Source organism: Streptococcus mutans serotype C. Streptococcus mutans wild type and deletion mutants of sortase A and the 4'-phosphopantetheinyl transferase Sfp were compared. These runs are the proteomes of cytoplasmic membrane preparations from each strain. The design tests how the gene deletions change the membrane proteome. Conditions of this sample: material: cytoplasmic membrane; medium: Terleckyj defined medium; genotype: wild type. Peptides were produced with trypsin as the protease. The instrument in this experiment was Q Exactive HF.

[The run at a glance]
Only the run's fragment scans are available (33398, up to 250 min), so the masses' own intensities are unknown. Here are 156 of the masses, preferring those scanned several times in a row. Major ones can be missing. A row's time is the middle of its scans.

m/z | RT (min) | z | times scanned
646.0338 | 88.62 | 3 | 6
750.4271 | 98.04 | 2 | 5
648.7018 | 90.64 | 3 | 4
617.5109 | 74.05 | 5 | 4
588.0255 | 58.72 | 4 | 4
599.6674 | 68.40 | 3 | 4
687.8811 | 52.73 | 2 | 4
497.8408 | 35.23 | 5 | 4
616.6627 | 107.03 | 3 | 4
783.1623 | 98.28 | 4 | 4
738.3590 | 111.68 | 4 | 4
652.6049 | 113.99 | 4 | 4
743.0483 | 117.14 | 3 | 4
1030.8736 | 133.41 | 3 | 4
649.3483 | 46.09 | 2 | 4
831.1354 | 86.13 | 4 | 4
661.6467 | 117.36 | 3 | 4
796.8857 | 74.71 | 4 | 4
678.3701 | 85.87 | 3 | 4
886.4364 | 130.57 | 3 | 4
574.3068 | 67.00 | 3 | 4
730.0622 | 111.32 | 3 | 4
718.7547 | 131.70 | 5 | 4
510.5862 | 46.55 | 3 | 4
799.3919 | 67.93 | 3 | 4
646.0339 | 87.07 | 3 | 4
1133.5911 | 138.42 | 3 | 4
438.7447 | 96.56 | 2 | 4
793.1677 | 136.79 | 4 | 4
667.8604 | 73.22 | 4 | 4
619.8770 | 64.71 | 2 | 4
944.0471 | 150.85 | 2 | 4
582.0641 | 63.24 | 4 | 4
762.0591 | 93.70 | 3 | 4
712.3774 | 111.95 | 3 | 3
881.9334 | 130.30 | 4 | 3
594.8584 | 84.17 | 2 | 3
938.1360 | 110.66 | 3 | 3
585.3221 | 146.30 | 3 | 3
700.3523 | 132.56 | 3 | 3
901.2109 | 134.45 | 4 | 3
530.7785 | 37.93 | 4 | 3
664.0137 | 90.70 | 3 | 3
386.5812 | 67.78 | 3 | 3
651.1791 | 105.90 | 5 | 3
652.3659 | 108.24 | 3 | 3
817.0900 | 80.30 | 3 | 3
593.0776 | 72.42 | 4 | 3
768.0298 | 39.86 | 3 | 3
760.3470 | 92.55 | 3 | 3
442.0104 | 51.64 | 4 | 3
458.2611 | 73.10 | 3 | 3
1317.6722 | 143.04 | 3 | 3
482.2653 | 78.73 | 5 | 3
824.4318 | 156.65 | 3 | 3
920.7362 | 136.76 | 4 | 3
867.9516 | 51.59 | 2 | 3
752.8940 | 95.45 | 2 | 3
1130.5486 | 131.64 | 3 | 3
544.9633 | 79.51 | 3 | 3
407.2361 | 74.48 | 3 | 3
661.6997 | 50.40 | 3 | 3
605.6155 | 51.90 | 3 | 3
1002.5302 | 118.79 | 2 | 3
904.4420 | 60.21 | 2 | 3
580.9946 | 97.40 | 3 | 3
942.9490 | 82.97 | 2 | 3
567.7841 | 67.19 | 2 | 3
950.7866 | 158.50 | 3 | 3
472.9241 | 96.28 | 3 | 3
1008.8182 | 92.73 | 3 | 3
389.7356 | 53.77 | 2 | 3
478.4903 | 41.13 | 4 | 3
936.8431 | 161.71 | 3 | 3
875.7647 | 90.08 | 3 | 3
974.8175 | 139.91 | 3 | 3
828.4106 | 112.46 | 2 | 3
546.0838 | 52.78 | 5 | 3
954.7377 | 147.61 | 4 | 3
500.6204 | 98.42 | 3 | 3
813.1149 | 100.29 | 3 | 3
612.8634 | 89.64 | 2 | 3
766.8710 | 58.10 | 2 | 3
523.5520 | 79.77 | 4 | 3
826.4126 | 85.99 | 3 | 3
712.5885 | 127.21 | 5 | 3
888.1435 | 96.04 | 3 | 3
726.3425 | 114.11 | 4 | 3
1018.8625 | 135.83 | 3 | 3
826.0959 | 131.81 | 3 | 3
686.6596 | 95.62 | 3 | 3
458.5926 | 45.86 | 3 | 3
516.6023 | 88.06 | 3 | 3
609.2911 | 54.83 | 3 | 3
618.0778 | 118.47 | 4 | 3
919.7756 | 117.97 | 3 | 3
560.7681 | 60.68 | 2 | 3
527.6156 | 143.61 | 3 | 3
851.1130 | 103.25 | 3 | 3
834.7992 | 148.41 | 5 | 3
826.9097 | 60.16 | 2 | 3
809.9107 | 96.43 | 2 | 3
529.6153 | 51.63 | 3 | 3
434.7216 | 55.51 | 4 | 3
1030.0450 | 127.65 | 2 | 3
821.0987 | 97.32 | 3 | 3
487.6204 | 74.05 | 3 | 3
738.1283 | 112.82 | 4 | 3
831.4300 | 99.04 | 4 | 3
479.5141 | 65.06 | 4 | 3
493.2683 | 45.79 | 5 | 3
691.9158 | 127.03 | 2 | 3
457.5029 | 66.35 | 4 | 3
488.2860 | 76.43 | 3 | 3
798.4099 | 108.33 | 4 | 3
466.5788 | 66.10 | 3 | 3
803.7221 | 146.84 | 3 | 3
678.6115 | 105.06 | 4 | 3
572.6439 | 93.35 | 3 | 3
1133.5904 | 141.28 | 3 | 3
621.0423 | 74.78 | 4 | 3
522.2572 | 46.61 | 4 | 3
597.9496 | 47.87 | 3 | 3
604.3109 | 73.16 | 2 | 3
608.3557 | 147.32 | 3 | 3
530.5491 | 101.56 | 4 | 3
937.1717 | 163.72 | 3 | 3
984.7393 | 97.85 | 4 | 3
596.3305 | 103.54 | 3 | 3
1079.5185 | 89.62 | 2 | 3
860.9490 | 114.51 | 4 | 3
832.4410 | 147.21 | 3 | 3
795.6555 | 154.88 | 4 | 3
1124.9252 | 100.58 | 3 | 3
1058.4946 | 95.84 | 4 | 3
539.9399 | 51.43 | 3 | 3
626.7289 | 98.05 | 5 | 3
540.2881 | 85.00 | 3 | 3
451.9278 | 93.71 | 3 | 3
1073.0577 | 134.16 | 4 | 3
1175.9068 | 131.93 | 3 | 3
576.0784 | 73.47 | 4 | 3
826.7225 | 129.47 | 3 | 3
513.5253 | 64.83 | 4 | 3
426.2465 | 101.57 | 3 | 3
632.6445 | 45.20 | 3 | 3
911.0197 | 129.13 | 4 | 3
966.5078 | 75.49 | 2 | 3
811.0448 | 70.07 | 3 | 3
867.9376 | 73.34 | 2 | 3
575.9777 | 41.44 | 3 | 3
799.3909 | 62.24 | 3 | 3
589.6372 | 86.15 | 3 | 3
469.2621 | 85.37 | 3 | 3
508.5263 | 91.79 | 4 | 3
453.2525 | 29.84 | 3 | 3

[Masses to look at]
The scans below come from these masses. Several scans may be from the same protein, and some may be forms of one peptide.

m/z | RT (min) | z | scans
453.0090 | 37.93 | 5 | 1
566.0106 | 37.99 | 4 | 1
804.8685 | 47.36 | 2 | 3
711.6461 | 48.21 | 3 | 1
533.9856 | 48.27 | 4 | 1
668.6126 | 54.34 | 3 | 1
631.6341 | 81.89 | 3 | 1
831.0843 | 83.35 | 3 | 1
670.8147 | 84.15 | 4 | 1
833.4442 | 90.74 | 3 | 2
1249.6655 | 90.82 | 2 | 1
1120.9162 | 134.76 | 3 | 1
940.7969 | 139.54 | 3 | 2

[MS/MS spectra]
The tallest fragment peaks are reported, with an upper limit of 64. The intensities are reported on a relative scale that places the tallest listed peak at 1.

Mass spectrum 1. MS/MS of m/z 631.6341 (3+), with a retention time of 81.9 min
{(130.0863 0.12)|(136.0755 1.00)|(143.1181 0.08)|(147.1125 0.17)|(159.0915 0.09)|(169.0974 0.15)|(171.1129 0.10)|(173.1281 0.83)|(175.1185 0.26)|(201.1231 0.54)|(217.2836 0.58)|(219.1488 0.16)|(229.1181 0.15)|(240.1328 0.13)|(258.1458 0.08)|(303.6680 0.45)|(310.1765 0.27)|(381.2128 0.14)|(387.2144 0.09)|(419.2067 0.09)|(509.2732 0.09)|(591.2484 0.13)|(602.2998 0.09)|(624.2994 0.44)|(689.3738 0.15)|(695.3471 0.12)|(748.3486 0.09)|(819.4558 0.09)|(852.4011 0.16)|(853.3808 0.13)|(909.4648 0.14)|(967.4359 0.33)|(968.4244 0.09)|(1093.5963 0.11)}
Explained peaks:
147.1125 y1 +K
310.1765 y2 +Y
381.2128 y3 +A
509.2732 y4 +Q
624.2994 y5 +D
852.4011 y7 +DI
967.4359 y8 +D
130.0863 y1-NH3
219.1488 a2
136.0755 Imm-Y
Putative IDs:
- VFTQSYSLDDIDQAYK (90%)
Source protein: Zinc-dependent alcohol dehydrogenase family protein (IGS65_009140, A0AAX1K303)

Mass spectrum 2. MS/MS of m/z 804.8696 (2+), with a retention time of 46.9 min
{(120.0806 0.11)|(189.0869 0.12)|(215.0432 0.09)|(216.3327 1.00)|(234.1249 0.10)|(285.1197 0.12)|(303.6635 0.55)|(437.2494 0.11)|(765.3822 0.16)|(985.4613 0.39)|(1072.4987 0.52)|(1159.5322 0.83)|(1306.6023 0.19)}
Explained peaks:
437.2494 y3 +YVR
765.3822 y6 +QAE
985.4613 y8 +GY
1072.4987 y9 +S
1159.5322 y10 +S
1306.6023 y11 +F
189.0869 b2 +ST
285.1197 b3-H2O
120.0806 Imm-F
Putative IDs:
- STNFSSGYQAEYVR (99%)
Source protein: Zinc-dependent alcohol dehydrogenase family protein (IGS65_009140, A0AAX1K303)

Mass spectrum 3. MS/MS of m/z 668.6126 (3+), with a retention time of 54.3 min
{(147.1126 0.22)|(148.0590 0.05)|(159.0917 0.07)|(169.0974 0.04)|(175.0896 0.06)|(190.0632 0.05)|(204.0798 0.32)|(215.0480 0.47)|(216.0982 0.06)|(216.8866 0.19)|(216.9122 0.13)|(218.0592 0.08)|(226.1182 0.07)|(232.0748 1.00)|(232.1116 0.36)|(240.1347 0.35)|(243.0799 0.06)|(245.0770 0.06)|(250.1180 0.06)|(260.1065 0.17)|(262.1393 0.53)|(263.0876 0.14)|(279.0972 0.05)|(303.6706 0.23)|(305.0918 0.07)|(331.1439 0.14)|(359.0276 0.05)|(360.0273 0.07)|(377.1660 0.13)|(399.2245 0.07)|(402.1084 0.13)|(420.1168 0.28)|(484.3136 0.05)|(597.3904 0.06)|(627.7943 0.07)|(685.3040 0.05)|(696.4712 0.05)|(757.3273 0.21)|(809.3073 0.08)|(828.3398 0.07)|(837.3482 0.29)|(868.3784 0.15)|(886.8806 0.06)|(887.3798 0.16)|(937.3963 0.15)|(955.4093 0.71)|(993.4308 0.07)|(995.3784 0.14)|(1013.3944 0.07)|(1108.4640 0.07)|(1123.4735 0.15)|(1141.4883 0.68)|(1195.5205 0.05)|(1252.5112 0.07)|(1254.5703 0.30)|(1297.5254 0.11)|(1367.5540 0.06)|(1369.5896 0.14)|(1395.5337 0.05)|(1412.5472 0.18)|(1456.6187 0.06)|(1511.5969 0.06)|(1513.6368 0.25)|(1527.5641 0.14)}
Explained peaks:
147.1126 y1 +K
262.1393 y2 +D
377.1660 y3 +D
868.3784 y7
955.4093 y8 +S
1141.4883 y9 +W
1254.5703 y10 +L
627.7943 y10 2+
1369.5896 y11 +D
685.3040 y11 2+
1456.6187 y12 +S
757.3273 y13 2+ +G
837.3482 y14 2+ +C(cam)
886.8806 y15 2+ +V
232.0748 b2 +AC(cam)
331.1439 b3 +V
937.3963 y8-H2O
1123.4735 y9-H2O
828.3398 y14-H2O 2+
204.0798 a2
190.0632 internal C(cam)G-CO
218.0592 internal C(cam)G
232.1116 internal C(cam)V-CO
260.1065 internal C(cam)V
305.0918 internal C(cam)GS
420.1168 internal C(cam)GSD
159.0917 Imm-W
Putative IDs:
- AC(cam)VC(cam)GSDLWSYRGDDDK (99%)
Source protein: Zinc-dependent alcohol dehydrogenase family protein (IGS65_009140, A0AAX1K303)

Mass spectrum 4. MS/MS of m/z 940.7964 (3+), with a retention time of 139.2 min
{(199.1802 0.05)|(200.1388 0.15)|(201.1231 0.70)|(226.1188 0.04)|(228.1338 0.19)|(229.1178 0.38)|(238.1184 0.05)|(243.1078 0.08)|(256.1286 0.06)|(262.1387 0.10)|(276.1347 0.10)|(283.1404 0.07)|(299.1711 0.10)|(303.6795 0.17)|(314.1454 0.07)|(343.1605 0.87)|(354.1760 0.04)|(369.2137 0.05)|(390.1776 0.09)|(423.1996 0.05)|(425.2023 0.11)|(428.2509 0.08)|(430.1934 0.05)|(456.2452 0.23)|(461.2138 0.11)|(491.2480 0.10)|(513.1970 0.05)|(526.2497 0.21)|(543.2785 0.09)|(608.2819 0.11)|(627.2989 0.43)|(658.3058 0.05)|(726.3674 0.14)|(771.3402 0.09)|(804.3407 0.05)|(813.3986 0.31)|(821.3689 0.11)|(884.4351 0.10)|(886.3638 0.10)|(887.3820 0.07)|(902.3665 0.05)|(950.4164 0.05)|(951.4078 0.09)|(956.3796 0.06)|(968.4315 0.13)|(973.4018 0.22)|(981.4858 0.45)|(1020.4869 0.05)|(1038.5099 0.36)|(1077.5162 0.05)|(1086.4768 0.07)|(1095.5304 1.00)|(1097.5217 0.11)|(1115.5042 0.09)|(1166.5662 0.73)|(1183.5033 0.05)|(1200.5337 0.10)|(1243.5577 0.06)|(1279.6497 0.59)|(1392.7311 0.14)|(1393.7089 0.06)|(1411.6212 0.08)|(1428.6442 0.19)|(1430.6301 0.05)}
Explained peaks:
262.1387 y2 +DK
425.2023 y3 +Y
526.2497 y4 +T
627.2989 y5 +T
726.3674 y6 +V
813.3986 y7 +S
884.4351 y8 +A
981.4858 y9 +P
491.2480 y9 2+
1038.5099 y10 +G
1095.5304 y11 +G
1166.5662 y12 +A
1279.6497 y13 +I
1392.7311 y14 +I
229.1178 b2 +DI
343.1605 b3 +N
456.2452 b4 +L
543.2785 b5 +S
658.3058 b6 +D
821.3689 b7 +Y
968.4315 b8 +F
1115.5042 b9 +F
1243.5577 b10 +Q
1428.6442 b12 +NA
1077.5162 y11-H2O
804.3407 b7-NH3
950.4164 b8-H2O
951.4078 b8-NH3
1411.6212 b12-NH3
201.1231 a2
428.2509 a4
200.1388 internal IN-CO
226.1188 internal GPA
228.1338 internal IN
238.1184 internal PAS-H2O
243.1078 internal QN
256.1286 internal PAS
276.1347 internal FQ
283.1404 internal AGGP
299.1711 internal NAI
314.1454 internal QNA
390.1776 internal FQN
423.1996 internal FFQ
430.1934 internal NLSD
461.2138 internal FQNA
513.1970 internal SDYF
Putative IDs:
- DINLSDYFFQNAIIAGGPASVTTYDK (99%)
Source protein: Zinc-dependent alcohol dehydrogenase family protein (IGS65_009140, A0AAX1K303)

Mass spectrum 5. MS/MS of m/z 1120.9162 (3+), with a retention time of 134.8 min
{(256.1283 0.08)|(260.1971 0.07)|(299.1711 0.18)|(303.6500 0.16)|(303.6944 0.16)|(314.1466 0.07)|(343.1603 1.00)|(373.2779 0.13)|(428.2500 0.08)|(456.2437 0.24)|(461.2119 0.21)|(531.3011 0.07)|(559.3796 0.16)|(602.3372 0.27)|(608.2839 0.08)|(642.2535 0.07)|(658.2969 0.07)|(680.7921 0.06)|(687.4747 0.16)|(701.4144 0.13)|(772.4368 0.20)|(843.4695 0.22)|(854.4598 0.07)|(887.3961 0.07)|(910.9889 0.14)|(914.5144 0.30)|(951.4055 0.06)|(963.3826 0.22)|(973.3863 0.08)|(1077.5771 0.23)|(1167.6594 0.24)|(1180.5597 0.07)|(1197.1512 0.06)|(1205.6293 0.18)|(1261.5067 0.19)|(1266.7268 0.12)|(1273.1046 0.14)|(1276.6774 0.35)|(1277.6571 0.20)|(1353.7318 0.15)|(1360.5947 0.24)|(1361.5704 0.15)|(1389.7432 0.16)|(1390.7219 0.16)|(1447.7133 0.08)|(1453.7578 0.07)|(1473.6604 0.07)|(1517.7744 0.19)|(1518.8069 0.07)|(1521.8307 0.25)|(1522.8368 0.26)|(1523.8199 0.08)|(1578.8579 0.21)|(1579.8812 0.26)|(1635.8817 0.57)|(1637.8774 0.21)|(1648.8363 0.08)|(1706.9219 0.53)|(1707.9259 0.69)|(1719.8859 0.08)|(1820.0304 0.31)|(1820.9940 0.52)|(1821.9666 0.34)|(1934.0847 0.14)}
Compared with scan 4, this peptide measures about 540.36 Da heavier. Recurring here: scan 4's b3, b4 and b6. Shifted by that mass: that scan's y5 to 1167.6594 (y10 here), y6 to 1266.7268 (y11 here), y9 to 1521.8307 (y14 here), y10 to 1578.8579 (y15 here), y11 to 1635.8817 (y16 here).
Explained peaks:
260.1971 y2 +LK
373.2779 y3 +L
559.3796 y5 +SV
687.4747 y6 +K
1167.6594 y10
1266.7268 y11 +V
1521.8307 y14 +PAS
1578.8579 y15 +G
1635.8817 y16 +G
1706.9219 y17 +A
1820.0304 y18 +I
1197.1512 y23 2+
343.1603 b3 +DIN
456.2437 b4 +L
658.2969 b6 +SD
951.4055 b8-NH3
428.2500 a4
256.1283 internal PAS
299.1711 internal NAI
314.1466 internal QNA
461.2119 internal FQNA
1522.8368 y14 iso1
1707.9259 y17 iso1
Putative IDs:
- DINLSDYFFQNAIIAGGPASVTTYDKSVLLK (99%)
Source protein: Zinc-dependent alcohol dehydrogenase family protein (IGS65_009140, A0AAX1K303)

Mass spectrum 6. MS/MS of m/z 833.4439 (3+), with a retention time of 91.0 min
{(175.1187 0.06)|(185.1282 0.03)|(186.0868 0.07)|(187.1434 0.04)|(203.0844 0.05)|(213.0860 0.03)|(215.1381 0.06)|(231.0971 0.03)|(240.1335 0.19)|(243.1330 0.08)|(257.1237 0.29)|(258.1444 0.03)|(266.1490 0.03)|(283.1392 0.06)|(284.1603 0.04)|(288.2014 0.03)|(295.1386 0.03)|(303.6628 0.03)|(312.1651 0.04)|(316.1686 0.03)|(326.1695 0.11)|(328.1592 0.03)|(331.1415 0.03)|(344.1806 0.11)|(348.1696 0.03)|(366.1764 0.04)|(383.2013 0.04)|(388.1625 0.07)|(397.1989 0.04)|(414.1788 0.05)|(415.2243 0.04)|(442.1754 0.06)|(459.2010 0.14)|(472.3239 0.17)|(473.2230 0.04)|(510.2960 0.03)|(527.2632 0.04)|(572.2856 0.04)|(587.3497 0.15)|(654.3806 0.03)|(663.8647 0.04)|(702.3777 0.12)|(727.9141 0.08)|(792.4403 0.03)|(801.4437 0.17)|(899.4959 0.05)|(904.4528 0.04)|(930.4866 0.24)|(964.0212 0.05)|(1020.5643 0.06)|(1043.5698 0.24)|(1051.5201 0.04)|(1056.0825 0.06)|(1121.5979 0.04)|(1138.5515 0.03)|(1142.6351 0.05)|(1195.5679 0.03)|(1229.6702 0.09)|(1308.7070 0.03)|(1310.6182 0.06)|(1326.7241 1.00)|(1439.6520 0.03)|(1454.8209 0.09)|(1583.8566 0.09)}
Explained peaks:
175.1187 y1 +R
288.2014 y2 +I
472.3239 y4 +AI
587.3497 y5 +D
702.3777 y6 +D
801.4437 y7 +V
930.4866 y8 +E
1043.5698 y9 +I
1142.6351 y10 +V
1229.6702 y11 +S
1326.7241 y12 +P
663.8647 y12 2+
1454.8209 y13 +K
727.9141 y13 2+
1583.8566 y14 +E
792.4403 y14 2+
899.4959 y16 2+ +TI
964.0212 y17 2+ +E
1020.5643 y18 2+ +I
1056.0825 y19 2+ +A
1121.5979 y20 2+ +M
257.1237 b3 +AGQ
388.1625 b4 +M
459.2010 b5 +A
572.2856 b6 +I
1308.7070 y12-H2O
442.1754 b5-NH3
185.1282 internal AI
186.0868 internal GQ
187.1434 internal TI-CO
203.0844 internal MA
213.0860 internal ET-H2O
215.1381 internal TI
231.0971 internal ET
240.1335 internal EK-H2O
243.1330 internal IE
258.1444 internal EK
266.1490 internal PSV-H2O
284.1603 internal PSV
316.1686 internal MAI
326.1695 internal IET-H2O
331.1415 internal QMA
344.1806 internal IET
473.2230 internal ETIE
Putative IDs:
- AGQMAIETIEKPSVIEVDDAIIR (99%)
Source protein: Zinc-dependent alcohol dehydrogenase family protein (IGS65_009140, A0AAX1K303)

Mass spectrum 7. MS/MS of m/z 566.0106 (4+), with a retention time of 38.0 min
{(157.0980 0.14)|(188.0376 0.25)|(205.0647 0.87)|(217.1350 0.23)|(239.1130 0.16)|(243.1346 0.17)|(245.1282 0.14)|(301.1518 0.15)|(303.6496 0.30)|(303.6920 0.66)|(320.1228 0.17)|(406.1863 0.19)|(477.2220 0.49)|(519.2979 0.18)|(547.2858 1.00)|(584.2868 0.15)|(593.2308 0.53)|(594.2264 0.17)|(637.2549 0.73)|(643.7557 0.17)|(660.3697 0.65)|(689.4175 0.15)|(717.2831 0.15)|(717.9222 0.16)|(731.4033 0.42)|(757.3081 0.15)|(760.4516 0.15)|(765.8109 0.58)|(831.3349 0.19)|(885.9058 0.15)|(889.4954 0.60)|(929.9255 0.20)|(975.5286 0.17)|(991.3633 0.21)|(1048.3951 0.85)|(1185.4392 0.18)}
Explained peaks:
406.1863 y3 +AC(cam)R
477.2220 y4 +A
239.1130 y4 2+
637.2549 y5 +C(cam)
831.3349 y7 +GH
991.3633 y8 +C(cam)
1048.3951 y9 +G
1185.4392 y10 +H
593.2308 y10 2+
643.7557 y11 2+ +T
717.2831 y12 2+ +F
765.8109 y13 2+ +P
301.1518 b3 +KGD
547.2858 b5 +FV
660.3697 b6 +I
731.4033 b7 +A
975.5286 b9 +PF
217.1350 internal PF-CO
245.1282 internal PF
320.1228 internal GDF
Putative IDs:
- KGDFVIAPFTHGC(cam)GHC(cam)AAC(cam)R (99%)
Source protein: Zinc-dependent alcohol dehydrogenase family protein (IGS65_009140, A0AAX1K303)

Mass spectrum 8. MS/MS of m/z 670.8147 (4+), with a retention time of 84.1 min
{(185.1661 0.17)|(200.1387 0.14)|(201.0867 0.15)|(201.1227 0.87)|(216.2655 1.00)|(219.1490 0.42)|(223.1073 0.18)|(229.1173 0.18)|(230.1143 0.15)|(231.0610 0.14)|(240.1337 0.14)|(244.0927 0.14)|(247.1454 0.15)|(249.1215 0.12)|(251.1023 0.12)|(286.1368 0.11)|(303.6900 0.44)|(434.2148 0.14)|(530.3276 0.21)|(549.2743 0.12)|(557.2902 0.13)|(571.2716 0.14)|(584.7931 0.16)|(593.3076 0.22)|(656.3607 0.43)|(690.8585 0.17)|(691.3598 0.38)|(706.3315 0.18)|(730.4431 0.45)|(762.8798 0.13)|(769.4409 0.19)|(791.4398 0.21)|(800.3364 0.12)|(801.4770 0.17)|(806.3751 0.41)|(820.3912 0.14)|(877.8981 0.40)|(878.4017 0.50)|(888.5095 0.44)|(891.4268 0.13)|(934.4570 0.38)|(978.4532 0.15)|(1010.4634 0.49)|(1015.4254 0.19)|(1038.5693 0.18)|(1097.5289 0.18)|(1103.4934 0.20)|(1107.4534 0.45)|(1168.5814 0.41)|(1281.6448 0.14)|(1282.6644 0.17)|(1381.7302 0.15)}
Explained peaks:
691.3598 y5
806.3751 y6 +D
1097.5289 y8 +YK
549.2743 y8 2+
1168.5814 y9 +A
584.7931 y9 2+
706.3315 y11 2+ +DQ
762.8798 y12 2+ +I
820.3912 y13 2+ +D
877.8981 y14 2+ +D
934.4570 y15 2+ +L
247.1454 b2 +VF
219.1490 a2
878.4017 y14 2+ iso1
Putative IDs:
- VFTQSYSLDDIDQAYKDMQERK (90%)
Source protein: Zinc-dependent alcohol dehydrogenase family protein (IGS65_009140, A0AAX1K303)

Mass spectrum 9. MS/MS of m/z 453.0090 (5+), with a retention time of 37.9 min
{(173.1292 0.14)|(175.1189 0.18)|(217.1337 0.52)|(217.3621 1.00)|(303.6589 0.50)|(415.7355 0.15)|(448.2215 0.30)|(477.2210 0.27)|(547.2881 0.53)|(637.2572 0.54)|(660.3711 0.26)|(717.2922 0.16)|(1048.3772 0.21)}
Same neutral mass as scan 7, at another charge and at about the same time. The peaks in common include that scan's b5, b6, y4, y5, y9 and y12 2+.
Explained peaks:
175.1189 y1 +R
477.2210 y4 +AAC(cam)
637.2572 y5 +C(cam)
1048.3772 y9
717.2922 y12 2+ +FTH
448.2215 b4
547.2881 b5 +V
660.3711 b6 +I
Putative IDs:
- KGDFVIAPFTHGC(cam)GHC(cam)AAC(cam)R (90%)
Source protein: Zinc-dependent alcohol dehydrogenase family protein (IGS65_009140, A0AAX1K303)

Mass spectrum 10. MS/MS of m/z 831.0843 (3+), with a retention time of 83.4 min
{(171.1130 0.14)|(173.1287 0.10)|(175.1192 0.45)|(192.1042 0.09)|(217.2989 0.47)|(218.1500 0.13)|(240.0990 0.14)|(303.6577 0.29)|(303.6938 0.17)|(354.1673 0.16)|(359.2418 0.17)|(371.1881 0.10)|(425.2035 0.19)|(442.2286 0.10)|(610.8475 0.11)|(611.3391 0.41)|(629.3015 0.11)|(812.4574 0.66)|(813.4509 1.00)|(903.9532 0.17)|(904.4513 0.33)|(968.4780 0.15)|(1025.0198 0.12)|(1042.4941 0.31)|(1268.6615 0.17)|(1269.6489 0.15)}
Explained peaks:
218.1500 y2 +AK
903.9532 y17 2+
968.4780 y18 2+ +E
1025.0198 y19 2+ +L
371.1881 b3 +QEL
442.2286 b4 +A
240.0990 b2-H2O
354.1673 b3-NH3
425.2035 b4-NH3
904.4513 y17 2+ iso1
Putative IDs:
- QELALEFGATDIVEERGEEGVAK via the M+1 peak (60%)
- another sequence or form (40%)
Source protein: Zinc-dependent alcohol dehydrogenase family protein (IGS65_009140, A0AAX1K303), if the peptide is right

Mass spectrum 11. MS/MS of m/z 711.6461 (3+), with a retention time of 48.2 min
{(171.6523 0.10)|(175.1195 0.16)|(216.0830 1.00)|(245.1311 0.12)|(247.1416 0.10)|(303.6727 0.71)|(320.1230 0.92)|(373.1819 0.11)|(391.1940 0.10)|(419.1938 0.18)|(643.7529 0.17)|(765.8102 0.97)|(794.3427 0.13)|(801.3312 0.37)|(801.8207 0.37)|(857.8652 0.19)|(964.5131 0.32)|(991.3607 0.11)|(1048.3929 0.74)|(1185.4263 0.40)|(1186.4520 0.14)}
Relative to scan 9, this peptide measures about 128.09 Da lighter. The peaks in common include scan 9's y1 and y9. Moved by the same mass: scan 9's b4 to 320.1230 (b3 here), b5 to 419.1938 (b4 here).
Explained peaks:
175.1195 y1 +R
991.3607 y8
1048.3929 y9 +G
1185.4263 y10 +H
643.7529 y11 2+ +T
765.8102 y13 2+ +PF
801.3312 y14 2+ +A
857.8652 y15 2+ +I
320.1230 b3 +GDF
419.1938 b4 +V
Putative IDs:
- GDFVIAPFTHGC(cam)GHC(cam)AAC(cam)R (99%)
Source protein: Zinc-dependent alcohol dehydrogenase family protein (IGS65_009140, A0AAX1K303)

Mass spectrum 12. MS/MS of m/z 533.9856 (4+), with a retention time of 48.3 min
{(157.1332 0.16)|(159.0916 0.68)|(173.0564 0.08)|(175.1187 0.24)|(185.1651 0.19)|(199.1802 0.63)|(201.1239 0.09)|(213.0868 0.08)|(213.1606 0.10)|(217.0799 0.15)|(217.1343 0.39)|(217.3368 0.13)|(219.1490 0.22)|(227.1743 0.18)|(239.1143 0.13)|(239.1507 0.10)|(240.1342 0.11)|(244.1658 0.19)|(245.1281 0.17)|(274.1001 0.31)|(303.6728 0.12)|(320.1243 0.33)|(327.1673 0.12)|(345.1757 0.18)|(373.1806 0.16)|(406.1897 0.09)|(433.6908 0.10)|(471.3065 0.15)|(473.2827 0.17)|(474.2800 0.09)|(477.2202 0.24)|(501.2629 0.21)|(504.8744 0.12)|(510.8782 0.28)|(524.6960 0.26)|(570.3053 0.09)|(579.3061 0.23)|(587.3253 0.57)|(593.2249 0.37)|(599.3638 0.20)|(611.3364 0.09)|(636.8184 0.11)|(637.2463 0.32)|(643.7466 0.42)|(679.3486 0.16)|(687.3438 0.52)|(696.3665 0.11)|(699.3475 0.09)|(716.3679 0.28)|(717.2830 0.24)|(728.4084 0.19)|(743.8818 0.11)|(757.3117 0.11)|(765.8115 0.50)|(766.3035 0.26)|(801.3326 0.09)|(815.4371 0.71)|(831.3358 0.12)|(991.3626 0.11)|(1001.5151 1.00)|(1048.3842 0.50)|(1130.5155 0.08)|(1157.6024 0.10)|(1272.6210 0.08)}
Same neutral mass as scan 11, at another charge and at about the same time. The peaks in common include scan 11's b3, y1, y8, y9, y11 2+, y13 2+ and y14 2+.
Explained peaks:
175.1187 y1 +R
406.1897 y3 +AC(cam)
477.2202 y4 +A
239.1143 y4 2+
637.2463 y5 +C(cam)
831.3358 y7 +GH
991.3626 y8 +C(cam)
1048.3842 y9 +G
524.6960 y9 2+
593.2249 y10 2+ +H
643.7466 y11 2+ +T
717.2830 y12 2+ +F
765.8115 y13 2+ +P
510.8782 y13 3+
801.3326 y14 2+ +A
173.0564 b2 +GD
320.1243 b3 +F
Putative IDs:
- GDFVIAPFTHGC(cam)GHC(cam)AAC(cam)R (99%)
Source protein: Zinc-dependent alcohol dehydrogenase family protein (IGS65_009140, A0AAX1K303)
Likely also present: ILTDGVWSEQARPK (3+, m/z 533.96): b2 227.1743, y2 244.1658, y4 471.3065, y5 599.3638, y6 728.4084, y7 815.4371, y8 1001.5151, y10 1157.6024

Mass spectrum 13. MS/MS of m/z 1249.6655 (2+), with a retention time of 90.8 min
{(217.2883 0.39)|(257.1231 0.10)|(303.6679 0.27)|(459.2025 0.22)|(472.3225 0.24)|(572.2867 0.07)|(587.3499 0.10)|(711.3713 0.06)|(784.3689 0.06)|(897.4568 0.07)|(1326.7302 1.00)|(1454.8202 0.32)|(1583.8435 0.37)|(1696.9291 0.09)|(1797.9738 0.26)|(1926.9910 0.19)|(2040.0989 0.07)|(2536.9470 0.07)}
Same neutral mass as scan 6, at another charge and at about the same time. Recurring here: that scan's b3, b5, b6, y4, y5, y12, y13 and y14.
Explained peaks:
472.3225 y4
587.3499 y5 +D
1326.7302 y12
1454.8202 y13 +K
1583.8435 y14 +E
1696.9291 y15 +I
1797.9738 y16 +T
2040.0989 y18 +IE
257.1231 b3 +AGQ
459.2025 b5 +MA
572.2867 b6 +I
784.3689 b8-H2O
897.4568 b9-H2O
Putative IDs:
- AGQMAIETIEKPSVIEVDDAIIR (90%)
Source protein: Zinc-dependent alcohol dehydrogenase family protein (IGS65_009140, A0AAX1K303)

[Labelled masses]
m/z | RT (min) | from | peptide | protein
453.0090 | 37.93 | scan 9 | KGDFVIAPFTHGC(cam)GHC(cam)AAC(cam)R | Zinc-dependent alcohol dehydrogenase family protein (A0AAX1K303)
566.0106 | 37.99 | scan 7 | KGDFVIAPFTHGC(cam)GHC(cam)AAC(cam)R | Zinc-dependent alcohol dehydrogenase family protein (A0AAX1K303)
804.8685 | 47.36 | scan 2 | STNFSSGYQAEYVR | Zinc-dependent alcohol dehydrogenase family protein (A0AAX1K303)
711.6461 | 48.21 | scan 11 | GDFVIAPFTHGC(cam)GHC(cam)AAC(cam)R | Zinc-dependent alcohol dehydrogenase family protein (A0AAX1K303)
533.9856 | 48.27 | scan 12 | GDFVIAPFTHGC(cam)GHC(cam)AAC(cam)R | Zinc-dependent alcohol dehydrogenase family protein (A0AAX1K303)
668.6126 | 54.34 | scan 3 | AC(cam)VC(cam)GSDLWSYRGDDDK | Zinc-dependent alcohol dehydrogenase family protein (A0AAX1K303)
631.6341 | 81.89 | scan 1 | VFTQSYSLDDIDQAYK | Zinc-dependent alcohol dehydrogenase family protein (A0AAX1K303)
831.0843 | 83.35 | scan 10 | QELALEFGATDIVEERGEEGVAK via the M+1 peak (uncertain) | Zinc-dependent alcohol dehydrogenase family protein (A0AAX1K303), if the peptide is right
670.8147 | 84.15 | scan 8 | VFTQSYSLDDIDQAYKDMQERK | Zinc-dependent alcohol dehydrogenase family protein (A0AAX1K303)
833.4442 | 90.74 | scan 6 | AGQMAIETIEKPSVIEVDDAIIR | Zinc-dependent alcohol dehydrogenase family protein (A0AAX1K303)
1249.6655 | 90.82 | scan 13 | AGQMAIETIEKPSVIEVDDAIIR | Zinc-dependent alcohol dehydrogenase family protein (A0AAX1K303)
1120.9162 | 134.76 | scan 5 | DINLSDYFFQNAIIAGGPASVTTYDKSVLLK | Zinc-dependent alcohol dehydrogenase family protein (A0AAX1K303)
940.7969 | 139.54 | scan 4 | DINLSDYFFQNAIIAGGPASVTTYDK | Zinc-dependent alcohol dehydrogenase family protein (A0AAX1K303)

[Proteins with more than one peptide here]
- Scans 1, 2, 3, 4, 5, 6, 7, 8, 9, 11, 12 and 13: 9 peptides of Zinc-dependent alcohol dehydrogenase family protein (IGS65_009140, A0AAX1K303). These scans cover residues 9-31, 35-51, 78-97, 110-123, 276-306 and 318-339 of its 349 residues. Scan 10 may belong here too.